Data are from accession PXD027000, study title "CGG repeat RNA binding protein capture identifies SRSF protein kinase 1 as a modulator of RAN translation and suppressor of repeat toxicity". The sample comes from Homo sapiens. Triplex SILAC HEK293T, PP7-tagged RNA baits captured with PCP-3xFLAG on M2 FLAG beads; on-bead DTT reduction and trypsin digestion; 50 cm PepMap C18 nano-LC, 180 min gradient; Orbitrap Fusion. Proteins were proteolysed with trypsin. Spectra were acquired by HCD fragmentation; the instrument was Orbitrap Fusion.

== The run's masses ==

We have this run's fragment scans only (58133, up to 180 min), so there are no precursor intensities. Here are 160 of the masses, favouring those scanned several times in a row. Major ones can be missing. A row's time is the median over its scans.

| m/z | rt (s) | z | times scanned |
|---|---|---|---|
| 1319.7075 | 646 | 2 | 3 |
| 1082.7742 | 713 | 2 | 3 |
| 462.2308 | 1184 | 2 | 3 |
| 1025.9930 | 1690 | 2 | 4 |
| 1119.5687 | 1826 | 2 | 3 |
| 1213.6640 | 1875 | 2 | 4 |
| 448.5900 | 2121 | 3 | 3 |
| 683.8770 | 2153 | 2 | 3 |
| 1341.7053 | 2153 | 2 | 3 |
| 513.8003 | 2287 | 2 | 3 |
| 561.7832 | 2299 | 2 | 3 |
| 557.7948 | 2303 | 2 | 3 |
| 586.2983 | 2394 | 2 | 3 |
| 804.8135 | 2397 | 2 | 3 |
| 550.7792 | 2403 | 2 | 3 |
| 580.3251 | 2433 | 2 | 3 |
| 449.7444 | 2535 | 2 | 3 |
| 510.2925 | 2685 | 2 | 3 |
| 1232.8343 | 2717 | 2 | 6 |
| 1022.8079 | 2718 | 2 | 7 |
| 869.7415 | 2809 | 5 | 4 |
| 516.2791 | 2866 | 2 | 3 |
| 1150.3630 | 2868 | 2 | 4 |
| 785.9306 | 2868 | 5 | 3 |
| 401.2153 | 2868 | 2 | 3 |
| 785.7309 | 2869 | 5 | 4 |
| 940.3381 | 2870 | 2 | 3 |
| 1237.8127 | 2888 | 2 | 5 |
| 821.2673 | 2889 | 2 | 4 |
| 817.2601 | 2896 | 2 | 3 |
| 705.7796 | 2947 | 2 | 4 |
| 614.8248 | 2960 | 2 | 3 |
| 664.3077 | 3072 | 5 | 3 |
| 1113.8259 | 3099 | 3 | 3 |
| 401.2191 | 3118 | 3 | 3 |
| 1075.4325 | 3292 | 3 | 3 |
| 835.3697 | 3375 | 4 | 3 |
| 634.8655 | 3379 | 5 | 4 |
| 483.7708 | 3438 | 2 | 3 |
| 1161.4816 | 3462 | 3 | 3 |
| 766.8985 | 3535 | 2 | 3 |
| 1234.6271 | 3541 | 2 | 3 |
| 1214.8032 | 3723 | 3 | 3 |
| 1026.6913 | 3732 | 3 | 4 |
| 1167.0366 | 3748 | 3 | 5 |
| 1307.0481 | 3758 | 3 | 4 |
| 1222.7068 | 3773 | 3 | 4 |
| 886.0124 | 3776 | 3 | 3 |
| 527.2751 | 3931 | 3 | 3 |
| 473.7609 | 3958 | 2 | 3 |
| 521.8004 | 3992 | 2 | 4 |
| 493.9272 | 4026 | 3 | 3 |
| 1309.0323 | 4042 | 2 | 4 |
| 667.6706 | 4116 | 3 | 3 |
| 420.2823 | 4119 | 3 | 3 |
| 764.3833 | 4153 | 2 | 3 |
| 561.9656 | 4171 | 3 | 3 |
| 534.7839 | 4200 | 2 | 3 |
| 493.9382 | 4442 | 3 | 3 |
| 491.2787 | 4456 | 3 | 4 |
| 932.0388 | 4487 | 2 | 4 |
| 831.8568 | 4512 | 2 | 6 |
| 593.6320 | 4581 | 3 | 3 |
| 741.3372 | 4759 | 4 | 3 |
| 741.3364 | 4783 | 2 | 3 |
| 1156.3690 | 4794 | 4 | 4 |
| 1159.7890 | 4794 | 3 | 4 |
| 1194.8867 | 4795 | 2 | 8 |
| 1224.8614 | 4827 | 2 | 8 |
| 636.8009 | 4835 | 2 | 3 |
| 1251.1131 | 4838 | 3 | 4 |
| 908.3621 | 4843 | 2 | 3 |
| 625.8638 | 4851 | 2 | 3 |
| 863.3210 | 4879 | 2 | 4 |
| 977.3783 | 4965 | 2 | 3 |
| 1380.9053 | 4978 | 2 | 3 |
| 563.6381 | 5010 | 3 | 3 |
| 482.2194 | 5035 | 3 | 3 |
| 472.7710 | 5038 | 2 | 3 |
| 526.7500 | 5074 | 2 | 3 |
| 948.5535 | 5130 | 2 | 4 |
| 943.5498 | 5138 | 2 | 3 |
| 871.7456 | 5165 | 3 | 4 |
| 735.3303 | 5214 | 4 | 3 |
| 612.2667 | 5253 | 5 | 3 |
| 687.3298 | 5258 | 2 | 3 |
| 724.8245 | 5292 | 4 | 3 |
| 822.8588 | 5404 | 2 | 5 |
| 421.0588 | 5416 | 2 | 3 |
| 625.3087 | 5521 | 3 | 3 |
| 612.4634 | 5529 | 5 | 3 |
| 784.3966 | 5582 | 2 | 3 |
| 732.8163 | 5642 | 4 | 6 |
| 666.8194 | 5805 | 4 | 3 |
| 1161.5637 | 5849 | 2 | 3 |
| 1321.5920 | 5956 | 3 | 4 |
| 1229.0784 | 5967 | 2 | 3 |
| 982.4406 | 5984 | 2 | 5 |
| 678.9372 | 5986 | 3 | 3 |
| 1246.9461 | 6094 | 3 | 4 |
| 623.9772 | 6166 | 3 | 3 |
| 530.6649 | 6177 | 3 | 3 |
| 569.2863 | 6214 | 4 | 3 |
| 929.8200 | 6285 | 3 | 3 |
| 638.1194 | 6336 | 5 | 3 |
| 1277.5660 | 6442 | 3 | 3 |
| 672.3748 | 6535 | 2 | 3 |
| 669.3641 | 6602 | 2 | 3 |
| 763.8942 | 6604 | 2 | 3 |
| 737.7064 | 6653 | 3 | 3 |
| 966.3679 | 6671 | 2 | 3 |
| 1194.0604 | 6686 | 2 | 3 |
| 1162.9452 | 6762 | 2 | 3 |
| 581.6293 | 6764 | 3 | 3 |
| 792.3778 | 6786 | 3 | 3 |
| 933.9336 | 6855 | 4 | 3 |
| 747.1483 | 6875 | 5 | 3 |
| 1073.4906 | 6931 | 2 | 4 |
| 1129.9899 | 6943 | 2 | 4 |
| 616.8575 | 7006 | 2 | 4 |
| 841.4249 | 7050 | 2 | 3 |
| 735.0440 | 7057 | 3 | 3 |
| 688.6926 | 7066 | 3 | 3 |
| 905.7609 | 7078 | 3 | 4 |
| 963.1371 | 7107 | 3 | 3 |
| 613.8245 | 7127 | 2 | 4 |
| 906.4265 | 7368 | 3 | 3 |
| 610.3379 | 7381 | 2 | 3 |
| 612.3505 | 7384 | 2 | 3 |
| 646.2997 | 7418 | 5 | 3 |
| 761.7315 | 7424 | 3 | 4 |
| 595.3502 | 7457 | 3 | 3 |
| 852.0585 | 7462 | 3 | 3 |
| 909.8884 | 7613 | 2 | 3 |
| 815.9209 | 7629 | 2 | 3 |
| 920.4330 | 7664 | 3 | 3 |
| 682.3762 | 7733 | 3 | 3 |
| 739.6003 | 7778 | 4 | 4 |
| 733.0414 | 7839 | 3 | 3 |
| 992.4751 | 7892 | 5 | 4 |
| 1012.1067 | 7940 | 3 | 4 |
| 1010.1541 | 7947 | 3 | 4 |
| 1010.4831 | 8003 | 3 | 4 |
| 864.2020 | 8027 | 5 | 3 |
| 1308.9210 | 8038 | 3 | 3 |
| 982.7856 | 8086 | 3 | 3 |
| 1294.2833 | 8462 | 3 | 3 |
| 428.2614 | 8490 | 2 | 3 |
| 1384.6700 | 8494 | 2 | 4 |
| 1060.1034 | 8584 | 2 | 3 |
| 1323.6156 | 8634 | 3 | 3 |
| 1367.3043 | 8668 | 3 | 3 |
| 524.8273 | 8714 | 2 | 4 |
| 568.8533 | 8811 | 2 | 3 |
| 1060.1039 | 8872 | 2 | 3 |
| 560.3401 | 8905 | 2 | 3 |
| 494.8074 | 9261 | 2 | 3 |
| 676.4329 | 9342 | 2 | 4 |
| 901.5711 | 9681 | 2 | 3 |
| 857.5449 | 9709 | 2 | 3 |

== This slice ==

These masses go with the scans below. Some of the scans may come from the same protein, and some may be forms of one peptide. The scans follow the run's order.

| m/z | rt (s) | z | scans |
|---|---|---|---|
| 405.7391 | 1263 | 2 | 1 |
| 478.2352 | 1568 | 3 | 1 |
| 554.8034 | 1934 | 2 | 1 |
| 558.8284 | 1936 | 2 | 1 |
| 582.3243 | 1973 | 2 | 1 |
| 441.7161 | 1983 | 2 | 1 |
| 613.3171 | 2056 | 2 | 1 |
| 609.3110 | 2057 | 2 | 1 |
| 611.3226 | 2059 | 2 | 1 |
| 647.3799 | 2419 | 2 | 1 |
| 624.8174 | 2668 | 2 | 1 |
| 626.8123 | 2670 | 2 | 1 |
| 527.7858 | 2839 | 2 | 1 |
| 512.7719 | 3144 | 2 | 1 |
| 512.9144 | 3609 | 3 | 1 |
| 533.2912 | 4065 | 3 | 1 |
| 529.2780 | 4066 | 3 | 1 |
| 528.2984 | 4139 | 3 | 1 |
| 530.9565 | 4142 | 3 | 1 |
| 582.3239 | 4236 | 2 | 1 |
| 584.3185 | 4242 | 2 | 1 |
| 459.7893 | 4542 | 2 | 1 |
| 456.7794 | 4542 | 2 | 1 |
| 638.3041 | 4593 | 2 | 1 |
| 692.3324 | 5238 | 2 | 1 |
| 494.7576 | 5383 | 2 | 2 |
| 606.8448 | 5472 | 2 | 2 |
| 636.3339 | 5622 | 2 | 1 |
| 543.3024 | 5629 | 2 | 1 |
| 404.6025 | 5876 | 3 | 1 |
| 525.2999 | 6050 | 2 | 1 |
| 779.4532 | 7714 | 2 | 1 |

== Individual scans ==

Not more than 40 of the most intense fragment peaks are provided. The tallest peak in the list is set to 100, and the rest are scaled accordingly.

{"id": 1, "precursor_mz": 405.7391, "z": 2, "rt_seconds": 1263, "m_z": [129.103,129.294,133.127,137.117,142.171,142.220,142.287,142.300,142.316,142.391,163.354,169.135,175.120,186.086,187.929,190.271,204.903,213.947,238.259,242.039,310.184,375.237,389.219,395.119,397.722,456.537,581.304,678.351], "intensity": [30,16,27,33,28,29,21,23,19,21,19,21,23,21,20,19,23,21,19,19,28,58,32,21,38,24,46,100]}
Peak labels:
m/z 678.351: y6
m/z 581.304: y5
m/z 310.184: y2
Assignment: K(+4.03)PAAEER(+6.02)
Confidence: near certain, 98%
Protein: MOB kinase activator 2 (MOB2, Q70IA6)

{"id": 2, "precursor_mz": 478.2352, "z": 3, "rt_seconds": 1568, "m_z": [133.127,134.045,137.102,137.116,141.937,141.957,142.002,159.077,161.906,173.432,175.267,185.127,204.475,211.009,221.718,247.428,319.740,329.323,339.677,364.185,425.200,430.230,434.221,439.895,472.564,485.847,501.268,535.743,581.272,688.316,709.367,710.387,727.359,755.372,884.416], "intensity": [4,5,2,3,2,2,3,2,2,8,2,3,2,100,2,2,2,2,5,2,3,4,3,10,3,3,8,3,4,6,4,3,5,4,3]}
Peak labels:
m/z 439.895: y11 3+
m/z 501.268: y5
m/z 688.316: b5-H2O
m/z 727.359: y7
m/z 430.230: y4
m/z 581.272: b10 2+
m/z 185.127: y1
m/z 472.564: parent-NH3 3+
m/z 364.185: y7 2+
Assignment: DR(+10.01)ER(+10.01)EPEAASSR(+10.01)
Confidence: likely, 75%
Close rivals: none of these (long shot, 25%)
Protein: Ubiquitin carboxyl-terminal hydrolase 39 (USP39, Q53GS9), if the peptide is right

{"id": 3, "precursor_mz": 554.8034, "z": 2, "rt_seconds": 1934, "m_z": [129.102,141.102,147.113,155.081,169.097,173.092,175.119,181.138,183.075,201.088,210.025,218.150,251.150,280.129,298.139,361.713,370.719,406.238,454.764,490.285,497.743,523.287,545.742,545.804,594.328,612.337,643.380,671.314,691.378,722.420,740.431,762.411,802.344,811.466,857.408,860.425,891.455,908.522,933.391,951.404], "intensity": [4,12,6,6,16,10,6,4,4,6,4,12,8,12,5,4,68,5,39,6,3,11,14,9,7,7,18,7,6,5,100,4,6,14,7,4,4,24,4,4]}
Peak labels:
m/z 740.431: y7
m/z 370.719: y7 2+
m/z 454.764: y9 2+
m/z 908.522: y9
m/z 643.380: y6
m/z 169.097: internal AP
m/z 811.466: y8
m/z 141.102: internal AP-CO
m/z 280.129: b3-H2O
m/z 218.150: y2
m/z 523.287: internal PPKAE
m/z 173.092: a2
m/z 545.804: parent-H2O 2+
m/z 594.328: internal PPKAEA
m/z 490.285: y10 2+
m/z 147.113: y1
m/z 201.088: b2
m/z 691.378: b7
m/z 722.420: y7-H2O
m/z 406.238: y8 2+
m/z 298.139: b3
m/z 129.102: y1-H2O
m/z 361.713: y7-H2O 2+
m/z 183.075: b2-H2O
m/z 762.411: b8
m/z 891.455: b9
Assignment: EAPAPPKAEAK
Confidence: near certain, 99%
Protein: Large ribosomal subunit protein uL23 (RPL23A, P62750)

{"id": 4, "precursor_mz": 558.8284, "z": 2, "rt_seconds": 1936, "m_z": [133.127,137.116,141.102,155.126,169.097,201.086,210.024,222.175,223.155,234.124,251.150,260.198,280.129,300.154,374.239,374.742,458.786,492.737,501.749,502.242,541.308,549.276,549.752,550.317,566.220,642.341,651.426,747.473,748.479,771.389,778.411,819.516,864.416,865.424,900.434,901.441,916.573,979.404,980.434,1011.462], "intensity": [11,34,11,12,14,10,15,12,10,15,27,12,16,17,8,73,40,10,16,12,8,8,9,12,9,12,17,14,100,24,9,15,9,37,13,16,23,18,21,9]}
Compared with scan 3, this peptide measures about 8.05 Da heavier. Shared peaks include scan 3's b2. Shifted by that mass, divided by the ion's charge: scan 3's y6 to 651.426, y7 to 748.479, y7 2+ to 374.742, y8 to 819.516, y9 to 916.573.
Peak labels:
m/z 748.479: y7
m/z 374.742: y7 2+
m/z 458.786: y9 2+
m/z 916.573: y9
m/z 651.426: y6
m/z 280.129: b3-H2O
m/z 819.516: y8
m/z 169.097: internal AP
m/z 550.317: parent-NH3 2+
m/z 222.175: y2
m/z 141.102: internal AP-CO
m/z 133.127: y1-H2O
m/z 201.086: b2
Assignment: EAPAPPK(+4.03)AEAK(+4.03)
Confidence: near certain, 99%
Protein: Large ribosomal subunit protein uL23 (RPL23A, P62750)

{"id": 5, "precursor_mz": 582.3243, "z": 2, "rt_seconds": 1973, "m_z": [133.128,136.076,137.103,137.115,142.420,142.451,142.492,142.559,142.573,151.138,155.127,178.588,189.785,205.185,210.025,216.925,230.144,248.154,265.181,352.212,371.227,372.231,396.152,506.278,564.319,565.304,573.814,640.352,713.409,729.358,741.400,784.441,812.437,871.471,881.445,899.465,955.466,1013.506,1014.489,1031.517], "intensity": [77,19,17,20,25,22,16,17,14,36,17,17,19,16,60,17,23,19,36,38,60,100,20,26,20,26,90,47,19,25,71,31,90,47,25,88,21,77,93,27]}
Peak labels:
m/z 573.814: parent-NH3 2+
m/z 812.437: b7
m/z 899.465: b8
m/z 1013.506: b9
m/z 133.128: y1-H2O
m/z 741.400: b6
m/z 640.352: b5
m/z 871.471: a8
m/z 352.212: y3
m/z 151.138: y1
m/z 265.181: y2
m/z 784.441: a7
m/z 506.278: y5-H2O
m/z 881.445: b8-H2O
m/z 248.154: y2-NH3
m/z 136.076: imm Y
Assignment: R(+6.02)LSYNTASNK(+4.03)
Confidence: near certain, 99%
Protein: Large ribosomal subunit protein eL34 (RPL34, P49207)

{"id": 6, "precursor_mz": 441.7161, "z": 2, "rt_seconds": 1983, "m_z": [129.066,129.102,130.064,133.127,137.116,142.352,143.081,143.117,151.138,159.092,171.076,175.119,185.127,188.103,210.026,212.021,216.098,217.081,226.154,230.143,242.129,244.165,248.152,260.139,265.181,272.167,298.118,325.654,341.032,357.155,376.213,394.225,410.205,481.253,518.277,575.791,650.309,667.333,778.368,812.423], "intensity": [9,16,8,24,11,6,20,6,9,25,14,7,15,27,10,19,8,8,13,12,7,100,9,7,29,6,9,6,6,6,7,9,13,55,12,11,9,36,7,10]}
Peak labels:
m/z 481.253: y4
m/z 667.333: y5
m/z 265.181: y2
m/z 188.103: a2
m/z 159.092: imm W
m/z 133.127: y1-H2O
m/z 151.138: y1
m/z 248.152: y2-NH3
m/z 650.309: y5-NH3
m/z 394.225: y3
m/z 216.098: b2
m/z 376.213: y3-H2O
m/z 325.654: y5-NH3 2+
Assignment: NTWSENK(+4.03)
Confidence: near certain, 99%
Protein: Proline-rich protein PRCC (PRCC, Q92733)

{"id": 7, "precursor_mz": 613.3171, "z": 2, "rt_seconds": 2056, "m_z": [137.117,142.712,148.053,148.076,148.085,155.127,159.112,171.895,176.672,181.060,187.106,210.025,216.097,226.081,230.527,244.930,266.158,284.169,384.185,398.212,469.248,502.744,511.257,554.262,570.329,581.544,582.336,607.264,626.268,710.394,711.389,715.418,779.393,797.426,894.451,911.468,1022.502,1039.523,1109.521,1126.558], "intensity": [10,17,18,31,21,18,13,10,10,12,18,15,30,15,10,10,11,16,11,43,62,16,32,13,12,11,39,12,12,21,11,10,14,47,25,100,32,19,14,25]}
Peak labels:
m/z 911.468: y8
m/z 469.248: y4
m/z 797.426: y7
m/z 398.212: y3
m/z 582.336: y5
m/z 511.257: y9-H2O 2+
m/z 1022.502: y9-NH3
m/z 216.097: internal SQ
m/z 894.451: y8-NH3
m/z 1126.558: y10
m/z 710.394: y6
m/z 1039.523: y9
m/z 187.106: b2
m/z 155.127: y1
m/z 284.169: y2
m/z 1109.521: y10-NH3
m/z 159.112: a2
m/z 266.158: y2-H2O
m/z 137.117: y1-H2O
Assignment: VSQNSQLANEK(+8.01)
Confidence: near certain, 99%
Protein: Rho-associated protein kinase 1 (ROCK1, Q13464)

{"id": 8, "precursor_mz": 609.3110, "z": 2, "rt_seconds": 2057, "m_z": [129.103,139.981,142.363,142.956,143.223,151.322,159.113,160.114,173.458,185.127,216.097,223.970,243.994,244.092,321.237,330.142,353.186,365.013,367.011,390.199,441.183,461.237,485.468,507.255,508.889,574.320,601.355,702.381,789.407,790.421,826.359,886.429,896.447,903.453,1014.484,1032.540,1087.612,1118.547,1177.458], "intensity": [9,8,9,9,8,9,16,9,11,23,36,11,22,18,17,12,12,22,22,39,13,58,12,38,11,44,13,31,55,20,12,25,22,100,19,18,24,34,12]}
Compared with scan 7, the neutral mass is about 8.01 Da lighter. Shifted by that mass: that scan's y3 to 390.199, y4 to 461.237, y5 to 574.320, y6 to 702.381, y7 to 789.407.
Peak labels:
m/z 903.453: y8
m/z 461.237: y4
m/z 789.407: y7
m/z 574.320: y5
m/z 390.199: y3
m/z 507.255: y9-H2O 2+
m/z 216.097: internal SQ
m/z 1118.547: y10
m/z 702.381: y6
m/z 886.429: y8-NH3
m/z 185.127: internal LA
m/z 1014.484: y9-NH3
m/z 244.092: internal NE
m/z 159.113: a2
m/z 330.142: internal SQN
m/z 129.103: y1-H2O
Assignment: VSQNSQLANEK
Confidence: near certain, 99%
Protein: Rho-associated protein kinase 1 (ROCK1, Q13464)

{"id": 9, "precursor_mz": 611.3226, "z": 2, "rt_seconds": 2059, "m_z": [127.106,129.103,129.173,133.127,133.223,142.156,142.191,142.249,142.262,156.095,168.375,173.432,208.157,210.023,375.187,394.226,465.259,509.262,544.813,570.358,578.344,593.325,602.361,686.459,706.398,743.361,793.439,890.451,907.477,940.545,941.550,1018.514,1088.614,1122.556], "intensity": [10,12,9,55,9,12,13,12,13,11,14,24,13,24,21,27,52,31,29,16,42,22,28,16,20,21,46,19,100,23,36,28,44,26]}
Against scan 8, this peptide measures about 4.02 Da heavier. Shifted by that mass: scan 8's y3 to 394.226, y4 to 465.259, y5 to 578.344, y6 to 706.398, y7 to 793.439.
Peak labels:
m/z 907.477: y8
m/z 133.127: y1-H2O
m/z 465.259: y4
m/z 793.439: y7
m/z 578.344: y5
m/z 509.262: y9-H2O 2+
m/z 1018.514: y9-NH3
m/z 394.226: y3
m/z 1122.556: y10
m/z 706.398: y6
m/z 890.451: y8-NH3
Assignment: VSQNSQLANEK(+4.03)
Confidence: near certain, 99%
Protein: Rho-associated protein kinase 1 (ROCK1, Q13464)

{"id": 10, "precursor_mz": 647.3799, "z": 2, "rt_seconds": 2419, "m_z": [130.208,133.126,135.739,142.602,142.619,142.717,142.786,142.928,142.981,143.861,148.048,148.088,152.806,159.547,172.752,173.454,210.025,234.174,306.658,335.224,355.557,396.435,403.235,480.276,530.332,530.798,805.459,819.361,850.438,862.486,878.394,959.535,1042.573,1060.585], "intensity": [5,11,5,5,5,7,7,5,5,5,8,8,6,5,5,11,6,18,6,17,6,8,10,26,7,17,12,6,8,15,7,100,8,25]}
Peak labels:
m/z 959.535: y10
m/z 480.276: y10 2+
m/z 1060.585: y11
m/z 234.174: b2
m/z 335.224: b3
m/z 530.798: y11 2+
m/z 862.486: y9
m/z 805.459: y8
m/z 403.235: y8 2+
m/z 1042.573: y11-H2O
Assignment: TK(+4.03)TPGPGAQSALR(+6.02)
Confidence: very likely, 85%
Close rivals: none of these (long shot, 15%)
Protein: Small ribosomal subunit protein uS11 (RPS14, P62263)

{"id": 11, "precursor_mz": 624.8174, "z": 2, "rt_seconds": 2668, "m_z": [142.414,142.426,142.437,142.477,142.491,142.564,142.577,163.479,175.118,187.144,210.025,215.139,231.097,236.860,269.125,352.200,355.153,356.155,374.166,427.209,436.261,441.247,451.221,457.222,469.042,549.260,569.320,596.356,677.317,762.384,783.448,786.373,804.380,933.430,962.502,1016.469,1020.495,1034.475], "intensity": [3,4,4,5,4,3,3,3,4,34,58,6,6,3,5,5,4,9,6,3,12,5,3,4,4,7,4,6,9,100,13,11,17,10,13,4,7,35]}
Peak labels:
m/z 762.384: y7
m/z 962.502: y9
m/z 436.261: y4
m/z 356.155: b4-H2O
m/z 374.166: b4
m/z 269.125: b3-H2O
Assignment: GTQSIPNDSPAR(+6.02)
Confidence: very likely, 85%
Close rivals: none of these (long shot, 15%)
Protein: Coordinator of PRMT5 and differentiation stimulator (COPRS, Q9NQ92)

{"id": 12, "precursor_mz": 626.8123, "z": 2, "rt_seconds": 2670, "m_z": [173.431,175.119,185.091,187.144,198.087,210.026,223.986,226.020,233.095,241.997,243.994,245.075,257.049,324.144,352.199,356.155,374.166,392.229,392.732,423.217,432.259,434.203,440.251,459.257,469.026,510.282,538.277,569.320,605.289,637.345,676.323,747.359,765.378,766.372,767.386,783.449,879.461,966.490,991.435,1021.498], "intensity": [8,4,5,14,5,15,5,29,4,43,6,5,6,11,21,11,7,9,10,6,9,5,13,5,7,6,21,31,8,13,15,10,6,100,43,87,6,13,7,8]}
Compared with scan 11, the neutral mass is about 3.99 Da heavier. Shared peaks include scan 11's b4. Shifted by that mass: that scan's y4 to 440.251, y7 to 766.372, y9 to 966.490.
Peak labels:
m/z 766.372: y7
m/z 440.251: y4
m/z 966.490: y9
m/z 356.155: b4-H2O
m/z 374.166: b4
m/z 423.217: y4-NH3
m/z 879.461: y8
Assignment: GTQSIPNDSPAR(+10.01)
Confidence: likely, 80%
Close rivals: none of these (long shot, 20%)
Protein: Coordinator of PRMT5 and differentiation stimulator (COPRS, Q9NQ92), if the peptide is right

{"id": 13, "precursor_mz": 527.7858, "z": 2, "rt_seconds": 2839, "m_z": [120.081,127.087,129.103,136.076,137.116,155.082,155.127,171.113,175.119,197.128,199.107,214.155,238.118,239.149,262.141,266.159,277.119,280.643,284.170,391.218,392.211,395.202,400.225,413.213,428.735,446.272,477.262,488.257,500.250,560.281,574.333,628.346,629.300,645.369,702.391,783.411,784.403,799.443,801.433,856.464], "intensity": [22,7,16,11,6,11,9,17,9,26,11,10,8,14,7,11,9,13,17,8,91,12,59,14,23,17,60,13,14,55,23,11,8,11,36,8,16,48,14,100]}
Peak labels:
m/z 856.464: y9
m/z 477.262: y10 2+
m/z 400.225: y8 2+
m/z 799.443: y8
m/z 702.391: y7
m/z 574.333: y5
m/z 428.735: y9 2+
m/z 171.113: a2
m/z 446.272: y4
m/z 628.346: y6-NH3
m/z 645.369: y6
m/z 199.107: b2
m/z 155.082: internal PG
m/z 175.119: y1
m/z 391.218: y8-H2O 2+
m/z 238.118: b3-H2O
m/z 127.087: internal PG-CO
Assignment: TPGPGAQSALR
Confidence: near certain, 99%
Protein: Small ribosomal subunit protein uS11 (RPS14, P62263)

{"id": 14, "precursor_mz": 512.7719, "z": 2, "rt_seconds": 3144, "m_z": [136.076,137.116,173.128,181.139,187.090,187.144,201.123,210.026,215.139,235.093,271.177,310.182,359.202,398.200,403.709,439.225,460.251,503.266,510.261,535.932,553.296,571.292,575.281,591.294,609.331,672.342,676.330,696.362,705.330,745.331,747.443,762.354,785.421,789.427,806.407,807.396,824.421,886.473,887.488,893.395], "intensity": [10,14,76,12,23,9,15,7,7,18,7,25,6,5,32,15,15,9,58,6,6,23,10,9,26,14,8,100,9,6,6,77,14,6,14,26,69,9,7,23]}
Peak labels:
m/z 696.362: y6
m/z 173.128: a2
m/z 824.421: y7
m/z 510.261: y4
m/z 403.709: y7-H2O 2+
m/z 807.396: y7-NH3
m/z 609.331: y5
m/z 310.182: y2
m/z 201.123: b2
m/z 460.251: y8-H2O 2+
m/z 439.225: y3
m/z 806.407: y7-H2O
m/z 181.139: y1
m/z 398.200: b4-H2O
Assignment: SLQSVAEER(+6.02)
Confidence: near certain, 99%
Protein: Large ribosomal subunit protein eL15 (RPL15, P61313)

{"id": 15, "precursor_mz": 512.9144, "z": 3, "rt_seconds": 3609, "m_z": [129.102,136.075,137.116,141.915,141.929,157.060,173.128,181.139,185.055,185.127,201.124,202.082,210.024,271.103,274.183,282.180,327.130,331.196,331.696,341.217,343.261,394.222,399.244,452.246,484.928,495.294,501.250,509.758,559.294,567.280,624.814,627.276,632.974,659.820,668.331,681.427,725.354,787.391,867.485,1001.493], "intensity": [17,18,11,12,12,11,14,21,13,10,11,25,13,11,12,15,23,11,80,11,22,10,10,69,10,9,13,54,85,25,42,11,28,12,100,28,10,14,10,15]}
Peak labels:
m/z 668.331: y11 2+
m/z 559.294: y9 2+
m/z 452.246: y7 2+
m/z 509.758: y8 2+
m/z 624.814: y10 2+
m/z 202.082: b2
m/z 343.261: y2
m/z 181.139: y1
m/z 1001.493: y8-NH3
m/z 787.391: y6-NH3
m/z 501.250: y8-NH3 2+
m/z 185.055: b2-NH3
m/z 659.820: y11-NH3 2+
m/z 271.103: b3-H2O
m/z 725.354: y12 2+
Assignment: SNSMVDVC(+57.02)SVDR(+6.02)R(+6.02)
Confidence: near certain, 99%
Protein: Guanine nucleotide-binding protein-like 3-like protein (GNL3L, Q9NVN8)

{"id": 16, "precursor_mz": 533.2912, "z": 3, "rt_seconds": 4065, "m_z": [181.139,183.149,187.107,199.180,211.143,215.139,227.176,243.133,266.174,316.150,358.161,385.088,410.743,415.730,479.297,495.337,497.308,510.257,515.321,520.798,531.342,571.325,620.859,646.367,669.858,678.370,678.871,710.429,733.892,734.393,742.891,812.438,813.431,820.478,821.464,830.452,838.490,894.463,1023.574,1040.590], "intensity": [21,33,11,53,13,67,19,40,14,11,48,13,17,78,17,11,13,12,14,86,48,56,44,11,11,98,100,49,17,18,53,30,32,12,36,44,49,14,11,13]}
Peak labels:
m/z 678.871: y12 2+ isotope
m/z 678.370: y12 2+
m/z 520.798: y9 2+
m/z 415.730: y7 2+
m/z 215.139: a2
m/z 571.325: y10 2+
m/z 742.891: y13 2+
m/z 531.342: y4
m/z 358.161: b3
m/z 830.452: y7
m/z 620.859: y11 2+
m/z 243.133: b2
m/z 183.149: internal PI-CO
m/z 813.431: y7-NH3
m/z 812.438: y7-H2O
m/z 181.139: y1
m/z 734.393: y13-H2O 2+ isotope
m/z 733.892: y13-H2O 2+
m/z 266.174: y4 2+
m/z 211.143: internal PI
m/z 1040.590: y9
m/z 510.257: internal PIPSD
m/z 646.367: y5
m/z 316.150: internal DVT
m/z 669.858: y12-NH3 2+
Assignment: IEDVTPIPSDSTR(+6.02)R(+6.02)
Confidence: near certain, 99%
Protein: Small ribosomal subunit protein uS11 (RPS14, P62263)

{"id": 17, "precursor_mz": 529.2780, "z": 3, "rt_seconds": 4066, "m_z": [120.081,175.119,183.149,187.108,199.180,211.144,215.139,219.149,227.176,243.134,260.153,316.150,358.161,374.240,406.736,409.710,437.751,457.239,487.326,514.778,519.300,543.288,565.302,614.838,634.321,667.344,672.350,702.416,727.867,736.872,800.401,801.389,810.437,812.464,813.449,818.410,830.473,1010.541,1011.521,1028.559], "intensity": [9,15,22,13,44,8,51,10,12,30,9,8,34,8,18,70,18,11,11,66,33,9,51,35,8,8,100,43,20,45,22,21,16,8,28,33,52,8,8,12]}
Against scan 16, this peptide measures about 12.04 Da lighter. Shared peaks include scan 16's b2 and b3. Shifted by that mass, divided by the ion's charge: that scan's y4 to 519.300, y4 2+ to 260.153, y5 to 634.321, y7 to 818.410, y7 2+ to 409.710.
Peak labels:
m/z 672.350: y12 2+
m/z 409.710: y7 2+
m/z 514.778: y9 2+
m/z 565.302: y10 2+
m/z 215.139: a2
m/z 736.872: y13 2+
m/z 614.838: y11 2+
m/z 358.161: b3
m/z 519.300: y4
m/z 818.410: y7
m/z 243.134: b2
m/z 183.149: internal PI-CO
m/z 800.401: y7-H2O
m/z 801.389: y7-NH3
m/z 727.867: y13-H2O 2+
m/z 175.119: y1
m/z 260.153: y4 2+
m/z 1011.521: y9-NH3
m/z 634.321: y5
m/z 316.150: internal DVT
m/z 1010.541: y9-H2O
m/z 211.144: internal PI
Assignment: IEDVTPIPSDSTRR
Confidence: near certain, 99%
Protein: Small ribosomal subunit protein uS11 (RPS14, P62263)
Likely co-fragmented peptide: LLQSQLQVK (2+, m/z 528.82): b2 227.176, y3 374.240, y4 487.326, y6 702.416, y7 830.473

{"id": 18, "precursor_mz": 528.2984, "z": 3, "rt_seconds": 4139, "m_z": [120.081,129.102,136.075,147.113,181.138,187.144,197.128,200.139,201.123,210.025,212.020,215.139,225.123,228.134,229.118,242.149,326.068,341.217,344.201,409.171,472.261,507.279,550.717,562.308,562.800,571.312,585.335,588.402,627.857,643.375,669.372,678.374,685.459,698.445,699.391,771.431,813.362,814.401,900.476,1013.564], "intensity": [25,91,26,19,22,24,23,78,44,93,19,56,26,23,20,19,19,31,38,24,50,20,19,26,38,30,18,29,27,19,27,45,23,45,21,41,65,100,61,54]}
Peak labels:
m/z 200.139: a2
m/z 900.476: y7
m/z 1013.564: y8
m/z 678.374: y11 2+
m/z 771.431: y6
m/z 562.800: y9-NH3 2+
m/z 571.312: y9 2+
m/z 627.857: y10 2+
m/z 669.372: y11-H2O 2+
m/z 562.308: y9-H2O 2+
m/z 228.134: b2
m/z 181.138: y1
m/z 507.279: y8 2+
m/z 643.375: y5
Assignment: NLTLQLEQESNK(+4.03)R(+6.02)
Confidence: near certain, 99%
Protein: Rho-associated protein kinase 1 (ROCK1, Q13464)

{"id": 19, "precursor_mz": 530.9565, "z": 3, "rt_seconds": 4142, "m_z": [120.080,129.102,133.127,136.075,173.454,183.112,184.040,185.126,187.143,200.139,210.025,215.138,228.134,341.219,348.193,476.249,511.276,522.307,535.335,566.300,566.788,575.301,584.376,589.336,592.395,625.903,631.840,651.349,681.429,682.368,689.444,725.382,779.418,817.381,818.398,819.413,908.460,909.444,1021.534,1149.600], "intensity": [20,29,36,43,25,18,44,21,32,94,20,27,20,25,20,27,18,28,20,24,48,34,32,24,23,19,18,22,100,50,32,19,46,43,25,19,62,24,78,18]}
Against scan 18, the neutral mass is about 7.97 Da heavier. Recurring here: that scan's b2. Moved by the same mass, divided by the ion's charge: that scan's y5 to 651.349, y6 to 779.418, y7 to 908.460, y8 to 1021.534, y8 2+ to 511.276.
Peak labels:
m/z 200.139: a2
m/z 1021.534: y8
m/z 908.460: y7
m/z 682.368: y11 2+
m/z 566.788: y9-NH3 2+
m/z 779.418: y6
m/z 575.301: y9 2+
m/z 187.143: internal LT-CO
m/z 522.307: y4
m/z 215.138: internal LT
m/z 566.300: y9-H2O 2+
m/z 651.349: y5
m/z 185.126: y1
m/z 228.134: b2
m/z 631.840: y10 2+
m/z 1149.600: y9
m/z 511.276: y8 2+
Assignment: NLTLQLEQESNK(+8.01)R(+10.01)
Confidence: near certain, 99%
Protein: Rho-associated protein kinase 1 (ROCK1, Q13464)

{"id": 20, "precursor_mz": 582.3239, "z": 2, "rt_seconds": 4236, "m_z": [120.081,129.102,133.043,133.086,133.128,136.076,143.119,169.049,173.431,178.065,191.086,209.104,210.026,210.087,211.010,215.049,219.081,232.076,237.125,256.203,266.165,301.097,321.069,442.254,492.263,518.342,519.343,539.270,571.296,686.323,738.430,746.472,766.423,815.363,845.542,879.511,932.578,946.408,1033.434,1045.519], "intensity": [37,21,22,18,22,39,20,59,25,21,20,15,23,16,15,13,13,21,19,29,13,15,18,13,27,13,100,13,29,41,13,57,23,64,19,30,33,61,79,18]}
Peak labels:
m/z 519.343: y5
m/z 746.472: y8
m/z 932.578: y10
m/z 133.128: y1-H2O
m/z 133.043: imm C(cam)
m/z 232.076: b2
m/z 845.542: y9
m/z 301.097: b3-H2O
Assignment: AC(+57.02)SVGAVPGITK(+4.03)
Confidence: very likely, 85%
Close rivals: none of these (long shot, 15%)
Protein: Guanine nucleotide-binding protein-like 3-like protein (GNL3L, Q9NVN8)

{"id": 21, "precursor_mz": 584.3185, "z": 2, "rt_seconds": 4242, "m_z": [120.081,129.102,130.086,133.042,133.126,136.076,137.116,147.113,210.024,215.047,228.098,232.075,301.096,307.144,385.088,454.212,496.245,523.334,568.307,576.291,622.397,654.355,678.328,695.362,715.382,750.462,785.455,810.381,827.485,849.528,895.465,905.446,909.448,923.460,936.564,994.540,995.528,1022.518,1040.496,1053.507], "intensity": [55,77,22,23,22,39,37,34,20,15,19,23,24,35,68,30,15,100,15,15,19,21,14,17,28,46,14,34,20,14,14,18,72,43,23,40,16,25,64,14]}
Relative to scan 20, the neutral mass is about 3.99 Da heavier. The peaks in common include that scan's b2. Shifted by that mass: that scan's y5 to 523.334, y8 to 750.462, y9 to 849.528, y10 to 936.564.
Peak labels:
m/z 523.334: y5
m/z 750.462: y8
m/z 137.116: y1-H2O
m/z 301.096: b3-H2O
m/z 232.075: b2
m/z 133.042: imm C(cam)
m/z 936.564: y10
m/z 622.397: y6
m/z 849.528: y9
Assignment: AC(+57.02)SVGAVPGITK(+8.01)
Confidence: very likely, 90%
Protein: Guanine nucleotide-binding protein-like 3-like protein (GNL3L, Q9NVN8)

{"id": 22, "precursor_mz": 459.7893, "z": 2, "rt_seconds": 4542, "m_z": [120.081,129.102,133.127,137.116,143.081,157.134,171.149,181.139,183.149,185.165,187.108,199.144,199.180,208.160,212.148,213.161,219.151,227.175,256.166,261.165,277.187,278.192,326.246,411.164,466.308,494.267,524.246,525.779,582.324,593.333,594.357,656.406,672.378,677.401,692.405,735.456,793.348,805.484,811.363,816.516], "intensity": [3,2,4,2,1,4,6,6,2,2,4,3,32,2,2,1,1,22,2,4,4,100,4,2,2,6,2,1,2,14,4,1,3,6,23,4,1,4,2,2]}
Peak labels:
m/z 278.192: y2
m/z 199.180: a2
m/z 692.405: y6
m/z 227.175: b2
m/z 593.333: y5
m/z 181.139: y1
m/z 494.267: y4
m/z 171.149: internal VV-CO
m/z 805.484: y7
m/z 261.165: y2-NH3
m/z 326.246: b3
m/z 199.144: internal VV
m/z 185.165: internal LV-CO
m/z 213.161: internal LV
Assignment: LLVVTDPR(+6.02)
Confidence: near certain, 99%
Protein: Small ribosomal subunit protein uS2 (RPSA, P08865) (or a close relative)

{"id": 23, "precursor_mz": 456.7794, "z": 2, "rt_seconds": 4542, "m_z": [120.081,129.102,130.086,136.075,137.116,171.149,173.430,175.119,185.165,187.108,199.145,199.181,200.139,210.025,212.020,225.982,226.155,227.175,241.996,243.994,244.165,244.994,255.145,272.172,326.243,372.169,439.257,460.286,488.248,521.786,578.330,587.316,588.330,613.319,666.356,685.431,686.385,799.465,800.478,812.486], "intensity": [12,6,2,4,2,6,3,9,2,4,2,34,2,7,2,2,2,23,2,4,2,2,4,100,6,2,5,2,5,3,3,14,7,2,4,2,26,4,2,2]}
Against scan 22, the neutral mass is about 6.02 Da lighter. The peaks in common include scan 22's b2 and b3. Shifted by that mass: scan 22's y1 to 175.119, y2 to 272.172, y4 to 488.248, y5 to 587.316, y6 to 686.385.
Peak labels:
m/z 272.172: y2
m/z 199.181: a2
m/z 686.385: y6
m/z 227.175: b2
m/z 587.316: y5
m/z 175.119: y1
m/z 171.149: internal VV-CO
m/z 326.243: b3
m/z 488.248: y4
m/z 255.145: y2-NH3
m/z 799.465: y7
m/z 199.145: internal VV
Assignment: LLVVTDPR
Confidence: near certain, 99%
Protein: Small ribosomal subunit protein uS2 (RPSA, P08865) (or a close relative)

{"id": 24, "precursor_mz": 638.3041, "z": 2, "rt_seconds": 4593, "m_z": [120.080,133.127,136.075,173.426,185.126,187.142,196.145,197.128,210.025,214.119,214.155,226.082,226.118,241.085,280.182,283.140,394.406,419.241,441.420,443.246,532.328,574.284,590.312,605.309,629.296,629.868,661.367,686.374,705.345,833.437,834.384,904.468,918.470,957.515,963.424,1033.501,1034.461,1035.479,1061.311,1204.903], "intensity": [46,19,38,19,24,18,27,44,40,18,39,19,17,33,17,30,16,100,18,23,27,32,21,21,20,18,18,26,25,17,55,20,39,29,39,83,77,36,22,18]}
Peak labels:
m/z 1034.461: y8
m/z 834.384: y6
m/z 120.080: imm F
m/z 963.424: y7
m/z 214.155: a2
m/z 136.075: imm Y
m/z 574.284: y9 2+
m/z 705.345: y5
m/z 443.246: y3
m/z 590.312: y4
m/z 629.296: parent-H2O 2+
m/z 133.127: y1-H2O
m/z 280.182: y2
Assignment: QIAEEDFYEK(+4.03)
Confidence: near certain, 99%
Protein: DNA replication licensing factor MCM7 (MCM7, P33993)

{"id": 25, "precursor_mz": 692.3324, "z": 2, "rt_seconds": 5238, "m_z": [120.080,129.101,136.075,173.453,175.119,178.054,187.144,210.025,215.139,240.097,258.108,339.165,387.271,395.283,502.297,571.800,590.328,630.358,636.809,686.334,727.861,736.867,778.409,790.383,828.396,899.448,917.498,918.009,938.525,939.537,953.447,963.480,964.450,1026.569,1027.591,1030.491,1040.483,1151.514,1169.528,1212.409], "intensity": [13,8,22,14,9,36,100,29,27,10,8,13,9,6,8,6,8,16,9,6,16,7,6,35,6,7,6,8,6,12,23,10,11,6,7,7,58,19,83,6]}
Peak labels:
m/z 187.144: a2
m/z 1169.528: y9
m/z 1040.483: y8
m/z 790.383: y6
m/z 215.139: b2
m/z 953.447: y7
m/z 136.075: imm Y
m/z 1151.514: y9-H2O
m/z 630.358: y5
m/z 387.271: y3
m/z 175.119: y1
m/z 502.297: y4
Assignment: TIESYC(+57.02)QDVLR
Confidence: near certain, 99%
Protein: Guanine nucleotide-binding protein-like 3-like protein (GNL3L, Q9NVN8)

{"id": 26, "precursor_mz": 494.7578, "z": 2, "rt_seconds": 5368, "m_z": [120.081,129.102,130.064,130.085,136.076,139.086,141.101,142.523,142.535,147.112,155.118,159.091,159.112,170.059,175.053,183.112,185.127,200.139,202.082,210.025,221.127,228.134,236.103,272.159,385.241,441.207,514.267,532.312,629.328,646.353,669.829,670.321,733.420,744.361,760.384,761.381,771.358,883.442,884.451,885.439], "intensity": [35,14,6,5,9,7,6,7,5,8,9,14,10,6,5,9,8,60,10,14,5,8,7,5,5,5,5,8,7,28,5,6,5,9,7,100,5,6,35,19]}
Peak labels:
m/z 761.381: y6
m/z 200.139: a2
m/z 120.081: imm F
m/z 646.353: y5
m/z 744.361: y6-NH3
m/z 532.312: y4
m/z 185.127: y1
m/z 228.134: b2
m/z 629.328: y5-NH3
m/z 272.159: y2
m/z 385.241: y3
Assignment: NIDNFLSR(+10.01)
Confidence: near certain, 99%
Protein: Rho-associated protein kinase 1 (ROCK1, Q13464)

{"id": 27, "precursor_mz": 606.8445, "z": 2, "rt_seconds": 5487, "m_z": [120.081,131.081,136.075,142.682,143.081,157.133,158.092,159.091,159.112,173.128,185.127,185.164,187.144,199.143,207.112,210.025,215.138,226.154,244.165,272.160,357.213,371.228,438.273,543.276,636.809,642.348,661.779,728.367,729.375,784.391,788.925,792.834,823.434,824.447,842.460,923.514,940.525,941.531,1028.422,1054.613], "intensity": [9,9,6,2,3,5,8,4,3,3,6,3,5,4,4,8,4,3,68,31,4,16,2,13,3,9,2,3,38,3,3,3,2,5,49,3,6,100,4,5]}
Peak labels: nothing assigned
Assignment: no peptide assigned

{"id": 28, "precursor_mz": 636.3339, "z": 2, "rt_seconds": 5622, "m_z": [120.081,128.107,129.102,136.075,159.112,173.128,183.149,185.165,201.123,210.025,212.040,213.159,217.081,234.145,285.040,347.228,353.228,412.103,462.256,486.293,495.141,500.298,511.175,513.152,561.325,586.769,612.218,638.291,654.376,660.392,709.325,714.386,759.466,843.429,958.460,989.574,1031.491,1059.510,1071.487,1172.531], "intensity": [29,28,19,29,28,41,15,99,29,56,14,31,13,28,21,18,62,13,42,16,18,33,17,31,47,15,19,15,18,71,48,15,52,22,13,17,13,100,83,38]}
Peak labels:
m/z 1059.510: y9
m/z 185.165: a2
m/z 353.228: y3
m/z 500.298: y4
m/z 213.159: b2
m/z 120.081: imm F
m/z 843.429: y7
m/z 714.386: y6
m/z 958.460: y8
Assignment: LVTDEDVFPTK(+8.01)
Confidence: near certain, 99%
Protein: MOB kinase activator 2 (MOB2, Q70IA6)

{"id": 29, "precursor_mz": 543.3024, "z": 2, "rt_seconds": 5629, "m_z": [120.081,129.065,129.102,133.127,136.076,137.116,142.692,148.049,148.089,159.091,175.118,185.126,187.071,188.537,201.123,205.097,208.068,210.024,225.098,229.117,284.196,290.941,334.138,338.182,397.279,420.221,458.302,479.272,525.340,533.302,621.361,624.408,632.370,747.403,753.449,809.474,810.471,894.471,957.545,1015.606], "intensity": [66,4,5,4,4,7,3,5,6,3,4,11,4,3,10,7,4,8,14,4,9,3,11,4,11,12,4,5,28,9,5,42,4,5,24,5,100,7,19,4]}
Peak labels:
m/z 810.471: y7
m/z 120.081: imm F
m/z 624.408: y5
m/z 525.340: y4
m/z 753.449: y6
m/z 957.545: y8
m/z 185.126: y1
m/z 397.279: y3
m/z 334.138: internal FGE
m/z 201.123: internal EV-CO
m/z 284.196: y2
m/z 205.097: internal FG
m/z 479.272: y8 2+
m/z 229.117: internal EV
m/z 129.065: b2
m/z 187.071: internal GE
Assignment: GAFGEVQLVR(+10.01)
Confidence: near certain, 99%
Protein: Rho-associated protein kinase 1 (ROCK1, Q13464) (or a close relative)

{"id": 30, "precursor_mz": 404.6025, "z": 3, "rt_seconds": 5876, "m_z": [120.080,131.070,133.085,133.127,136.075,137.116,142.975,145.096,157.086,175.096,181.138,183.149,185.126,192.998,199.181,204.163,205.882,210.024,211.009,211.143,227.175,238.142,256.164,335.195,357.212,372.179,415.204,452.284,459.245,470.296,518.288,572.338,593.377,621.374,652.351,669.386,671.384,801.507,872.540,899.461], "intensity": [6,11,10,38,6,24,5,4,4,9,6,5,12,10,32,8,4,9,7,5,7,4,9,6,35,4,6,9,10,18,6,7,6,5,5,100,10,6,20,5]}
Peak labels:
m/z 669.386: y5
m/z 199.181: a2
m/z 872.540: y7
m/z 185.126: internal IA
m/z 459.245: y3
m/z 204.163: internal AK(+4.03)
m/z 227.175: b2
m/z 572.338: y4
m/z 181.138: y1
m/z 120.080: imm F
m/z 801.507: y6
m/z 335.195: y5 2+
m/z 211.143: internal PI
m/z 183.149: internal PI-CO
m/z 652.351: y5-NH3
Assignment: ILIAK(+4.03)PIMFR(+6.02)
Confidence: near certain, 99%
Protein: Ras GTPase-activating protein-binding protein 2 (G3BP2, Q9UN86)

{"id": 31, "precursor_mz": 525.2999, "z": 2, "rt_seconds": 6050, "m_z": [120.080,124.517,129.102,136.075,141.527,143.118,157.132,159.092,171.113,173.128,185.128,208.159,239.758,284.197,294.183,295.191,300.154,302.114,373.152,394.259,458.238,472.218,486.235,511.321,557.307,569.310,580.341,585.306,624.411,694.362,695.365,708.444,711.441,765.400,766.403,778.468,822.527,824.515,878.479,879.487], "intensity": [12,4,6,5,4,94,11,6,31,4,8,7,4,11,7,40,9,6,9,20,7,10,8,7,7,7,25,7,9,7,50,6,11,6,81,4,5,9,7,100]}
Peak labels:
m/z 879.487: y8
m/z 143.118: a2
m/z 766.403: y7
m/z 695.365: y6
m/z 295.191: y3
m/z 171.113: b2
m/z 580.341: y5
m/z 394.259: y4
m/z 157.132: internal LA-CO
m/z 284.197: b3
m/z 472.218: internal ADWV
m/z 300.154: internal LAD
m/z 373.152: internal ADW
m/z 486.235: internal LADW
m/z 185.128: internal LA
m/z 208.159: y2
m/z 159.092: imm W
m/z 302.114: internal DW
Assignment: AVLADWVSGK(+4.03)
Confidence: near certain, 99%
Protein: Guanine nucleotide-binding protein-like 3-like protein (GNL3L, Q9NVN8)

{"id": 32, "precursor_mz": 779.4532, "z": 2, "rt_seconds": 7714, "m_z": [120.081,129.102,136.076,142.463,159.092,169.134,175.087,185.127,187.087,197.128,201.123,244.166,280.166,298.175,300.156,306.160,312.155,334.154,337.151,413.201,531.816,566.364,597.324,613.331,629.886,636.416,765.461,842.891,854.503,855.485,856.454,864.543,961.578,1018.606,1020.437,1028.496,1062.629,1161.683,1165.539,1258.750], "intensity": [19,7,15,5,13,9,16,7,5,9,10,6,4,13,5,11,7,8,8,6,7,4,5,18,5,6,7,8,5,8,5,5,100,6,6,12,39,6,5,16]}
Peak labels:
m/z 961.578: y8
m/z 1062.629: y9
m/z 1258.750: y11
m/z 298.175: internal PVT
m/z 201.123: internal VT
m/z 197.128: internal PV
m/z 169.134: internal PV-CO
m/z 312.155: internal DPV
m/z 531.816: y9 2+
m/z 185.127: b2
m/z 765.461: y6
m/z 1161.683: y10
m/z 636.416: y5
m/z 413.201: internal DPVT
m/z 300.156: b3
m/z 597.324: b6
m/z 629.886: y11 2+
m/z 280.166: internal PVT-H2O
Assignment: LADPVTPVETILQR(+6.02)
Confidence: near certain, 99%
Protein: Guanine nucleotide-binding protein-like 3-like protein (GNL3L, Q9NVN8)

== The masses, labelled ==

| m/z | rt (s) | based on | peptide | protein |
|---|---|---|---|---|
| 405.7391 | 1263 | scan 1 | K(+4.03)PAAEER(+6.02) | MOB2 |
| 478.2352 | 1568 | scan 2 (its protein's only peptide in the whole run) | DR(+10.01)ER(+10.01)EPEAASSR(+10.01) (uncertain) | USP39, if the peptide is right (rests on one peptide) |
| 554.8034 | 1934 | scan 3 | EAPAPPKAEAK | RPL23A |
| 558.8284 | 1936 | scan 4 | EAPAPPK(+4.03)AEAK(+4.03) | RPL23A |
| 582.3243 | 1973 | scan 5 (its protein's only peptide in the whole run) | R(+6.02)LSYNTASNK(+4.03) | RPL34 (rests on one peptide) |
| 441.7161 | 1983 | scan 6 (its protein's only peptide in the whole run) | NTWSENK(+4.03) | PRCC (rests on one peptide) |
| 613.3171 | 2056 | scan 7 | VSQNSQLANEK(+8.01) | ROCK1 |
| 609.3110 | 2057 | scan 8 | VSQNSQLANEK | ROCK1 |
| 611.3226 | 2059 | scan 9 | VSQNSQLANEK(+4.03) | ROCK1 |
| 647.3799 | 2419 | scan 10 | TK(+4.03)TPGPGAQSALR(+6.02) | RPS14 |
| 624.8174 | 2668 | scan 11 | GTQSIPNDSPAR(+6.02) | COPRS |
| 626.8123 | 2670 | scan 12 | GTQSIPNDSPAR(+10.01) (uncertain) | COPRS, if the peptide is right |
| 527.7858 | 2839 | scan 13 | TPGPGAQSALR | RPS14 |
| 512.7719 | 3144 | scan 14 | SLQSVAEER(+6.02) | RPL15 |
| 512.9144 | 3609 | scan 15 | SNSMVDVC(+57.02)SVDR(+6.02)R(+6.02) | GNL3L |
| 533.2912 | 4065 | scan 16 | IEDVTPIPSDSTR(+6.02)R(+6.02) | RPS14 |
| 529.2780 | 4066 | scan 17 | IEDVTPIPSDSTRR | RPS14 |
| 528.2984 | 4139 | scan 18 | NLTLQLEQESNK(+4.03)R(+6.02) | ROCK1 |
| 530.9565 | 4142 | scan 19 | NLTLQLEQESNK(+8.01)R(+10.01) | ROCK1 |
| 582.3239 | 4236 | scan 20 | AC(+57.02)SVGAVPGITK(+4.03) | GNL3L |
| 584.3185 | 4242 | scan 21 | AC(+57.02)SVGAVPGITK(+8.01) | GNL3L |
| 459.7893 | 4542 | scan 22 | LLVVTDPR(+6.02) | RPSA (or a close relative) |
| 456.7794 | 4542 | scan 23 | LLVVTDPR | RPSA (or a close relative) |
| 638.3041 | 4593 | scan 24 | QIAEEDFYEK(+4.03) | MCM7 |
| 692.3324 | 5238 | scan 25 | TIESYC(+57.02)QDVLR | GNL3L |
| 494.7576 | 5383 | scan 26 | NIDNFLSR(+10.01) | ROCK1 |
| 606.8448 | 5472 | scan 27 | not assigned | - |
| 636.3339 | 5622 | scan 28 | LVTDEDVFPTK(+8.01) | MOB2 |
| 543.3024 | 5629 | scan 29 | GAFGEVQLVR(+10.01) | ROCK1 (or a close relative) |
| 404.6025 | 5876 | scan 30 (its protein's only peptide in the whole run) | ILIAK(+4.03)PIMFR(+6.02) | G3BP2 (rests on one peptide) |
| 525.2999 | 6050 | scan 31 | AVLADWVSGK(+4.03) | GNL3L |
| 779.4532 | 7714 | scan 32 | LADPVTPVETILQR(+6.02) | GNL3L |

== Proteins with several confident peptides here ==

- Scans 1 and 28: 2 peptides of MOB kinase activator 2 (MOB2, Q70IA6). These scans cover residues 16-22 and 121-131 of its 237 residues.
- Scans 7, 8, 9, 18, 19, 26 and 29: 4 peptides of Rho-associated protein kinase 1 (ROCK1, Q13464). These scans cover residues 51-58, 85-94, 529-539 and 771-783 of its 1354 residues. 1 of the peptides could also come from a close relative.
- Scans 10, 13, 16 and 17: 3 peptides of Small ribosomal subunit protein uS11 (RPS14, P62263). These scans cover residues 105-117 and 129-142 of its 151 residues.
- Scans 15, 20, 21, 25, 31 and 32: 5 peptides of Guanine nucleotide-binding protein-like 3-like protein (GNL3L, Q9NVN8). These scans cover residues 84-94, 277-288, 328-341, 387-396 and 511-523 of its 582 residues.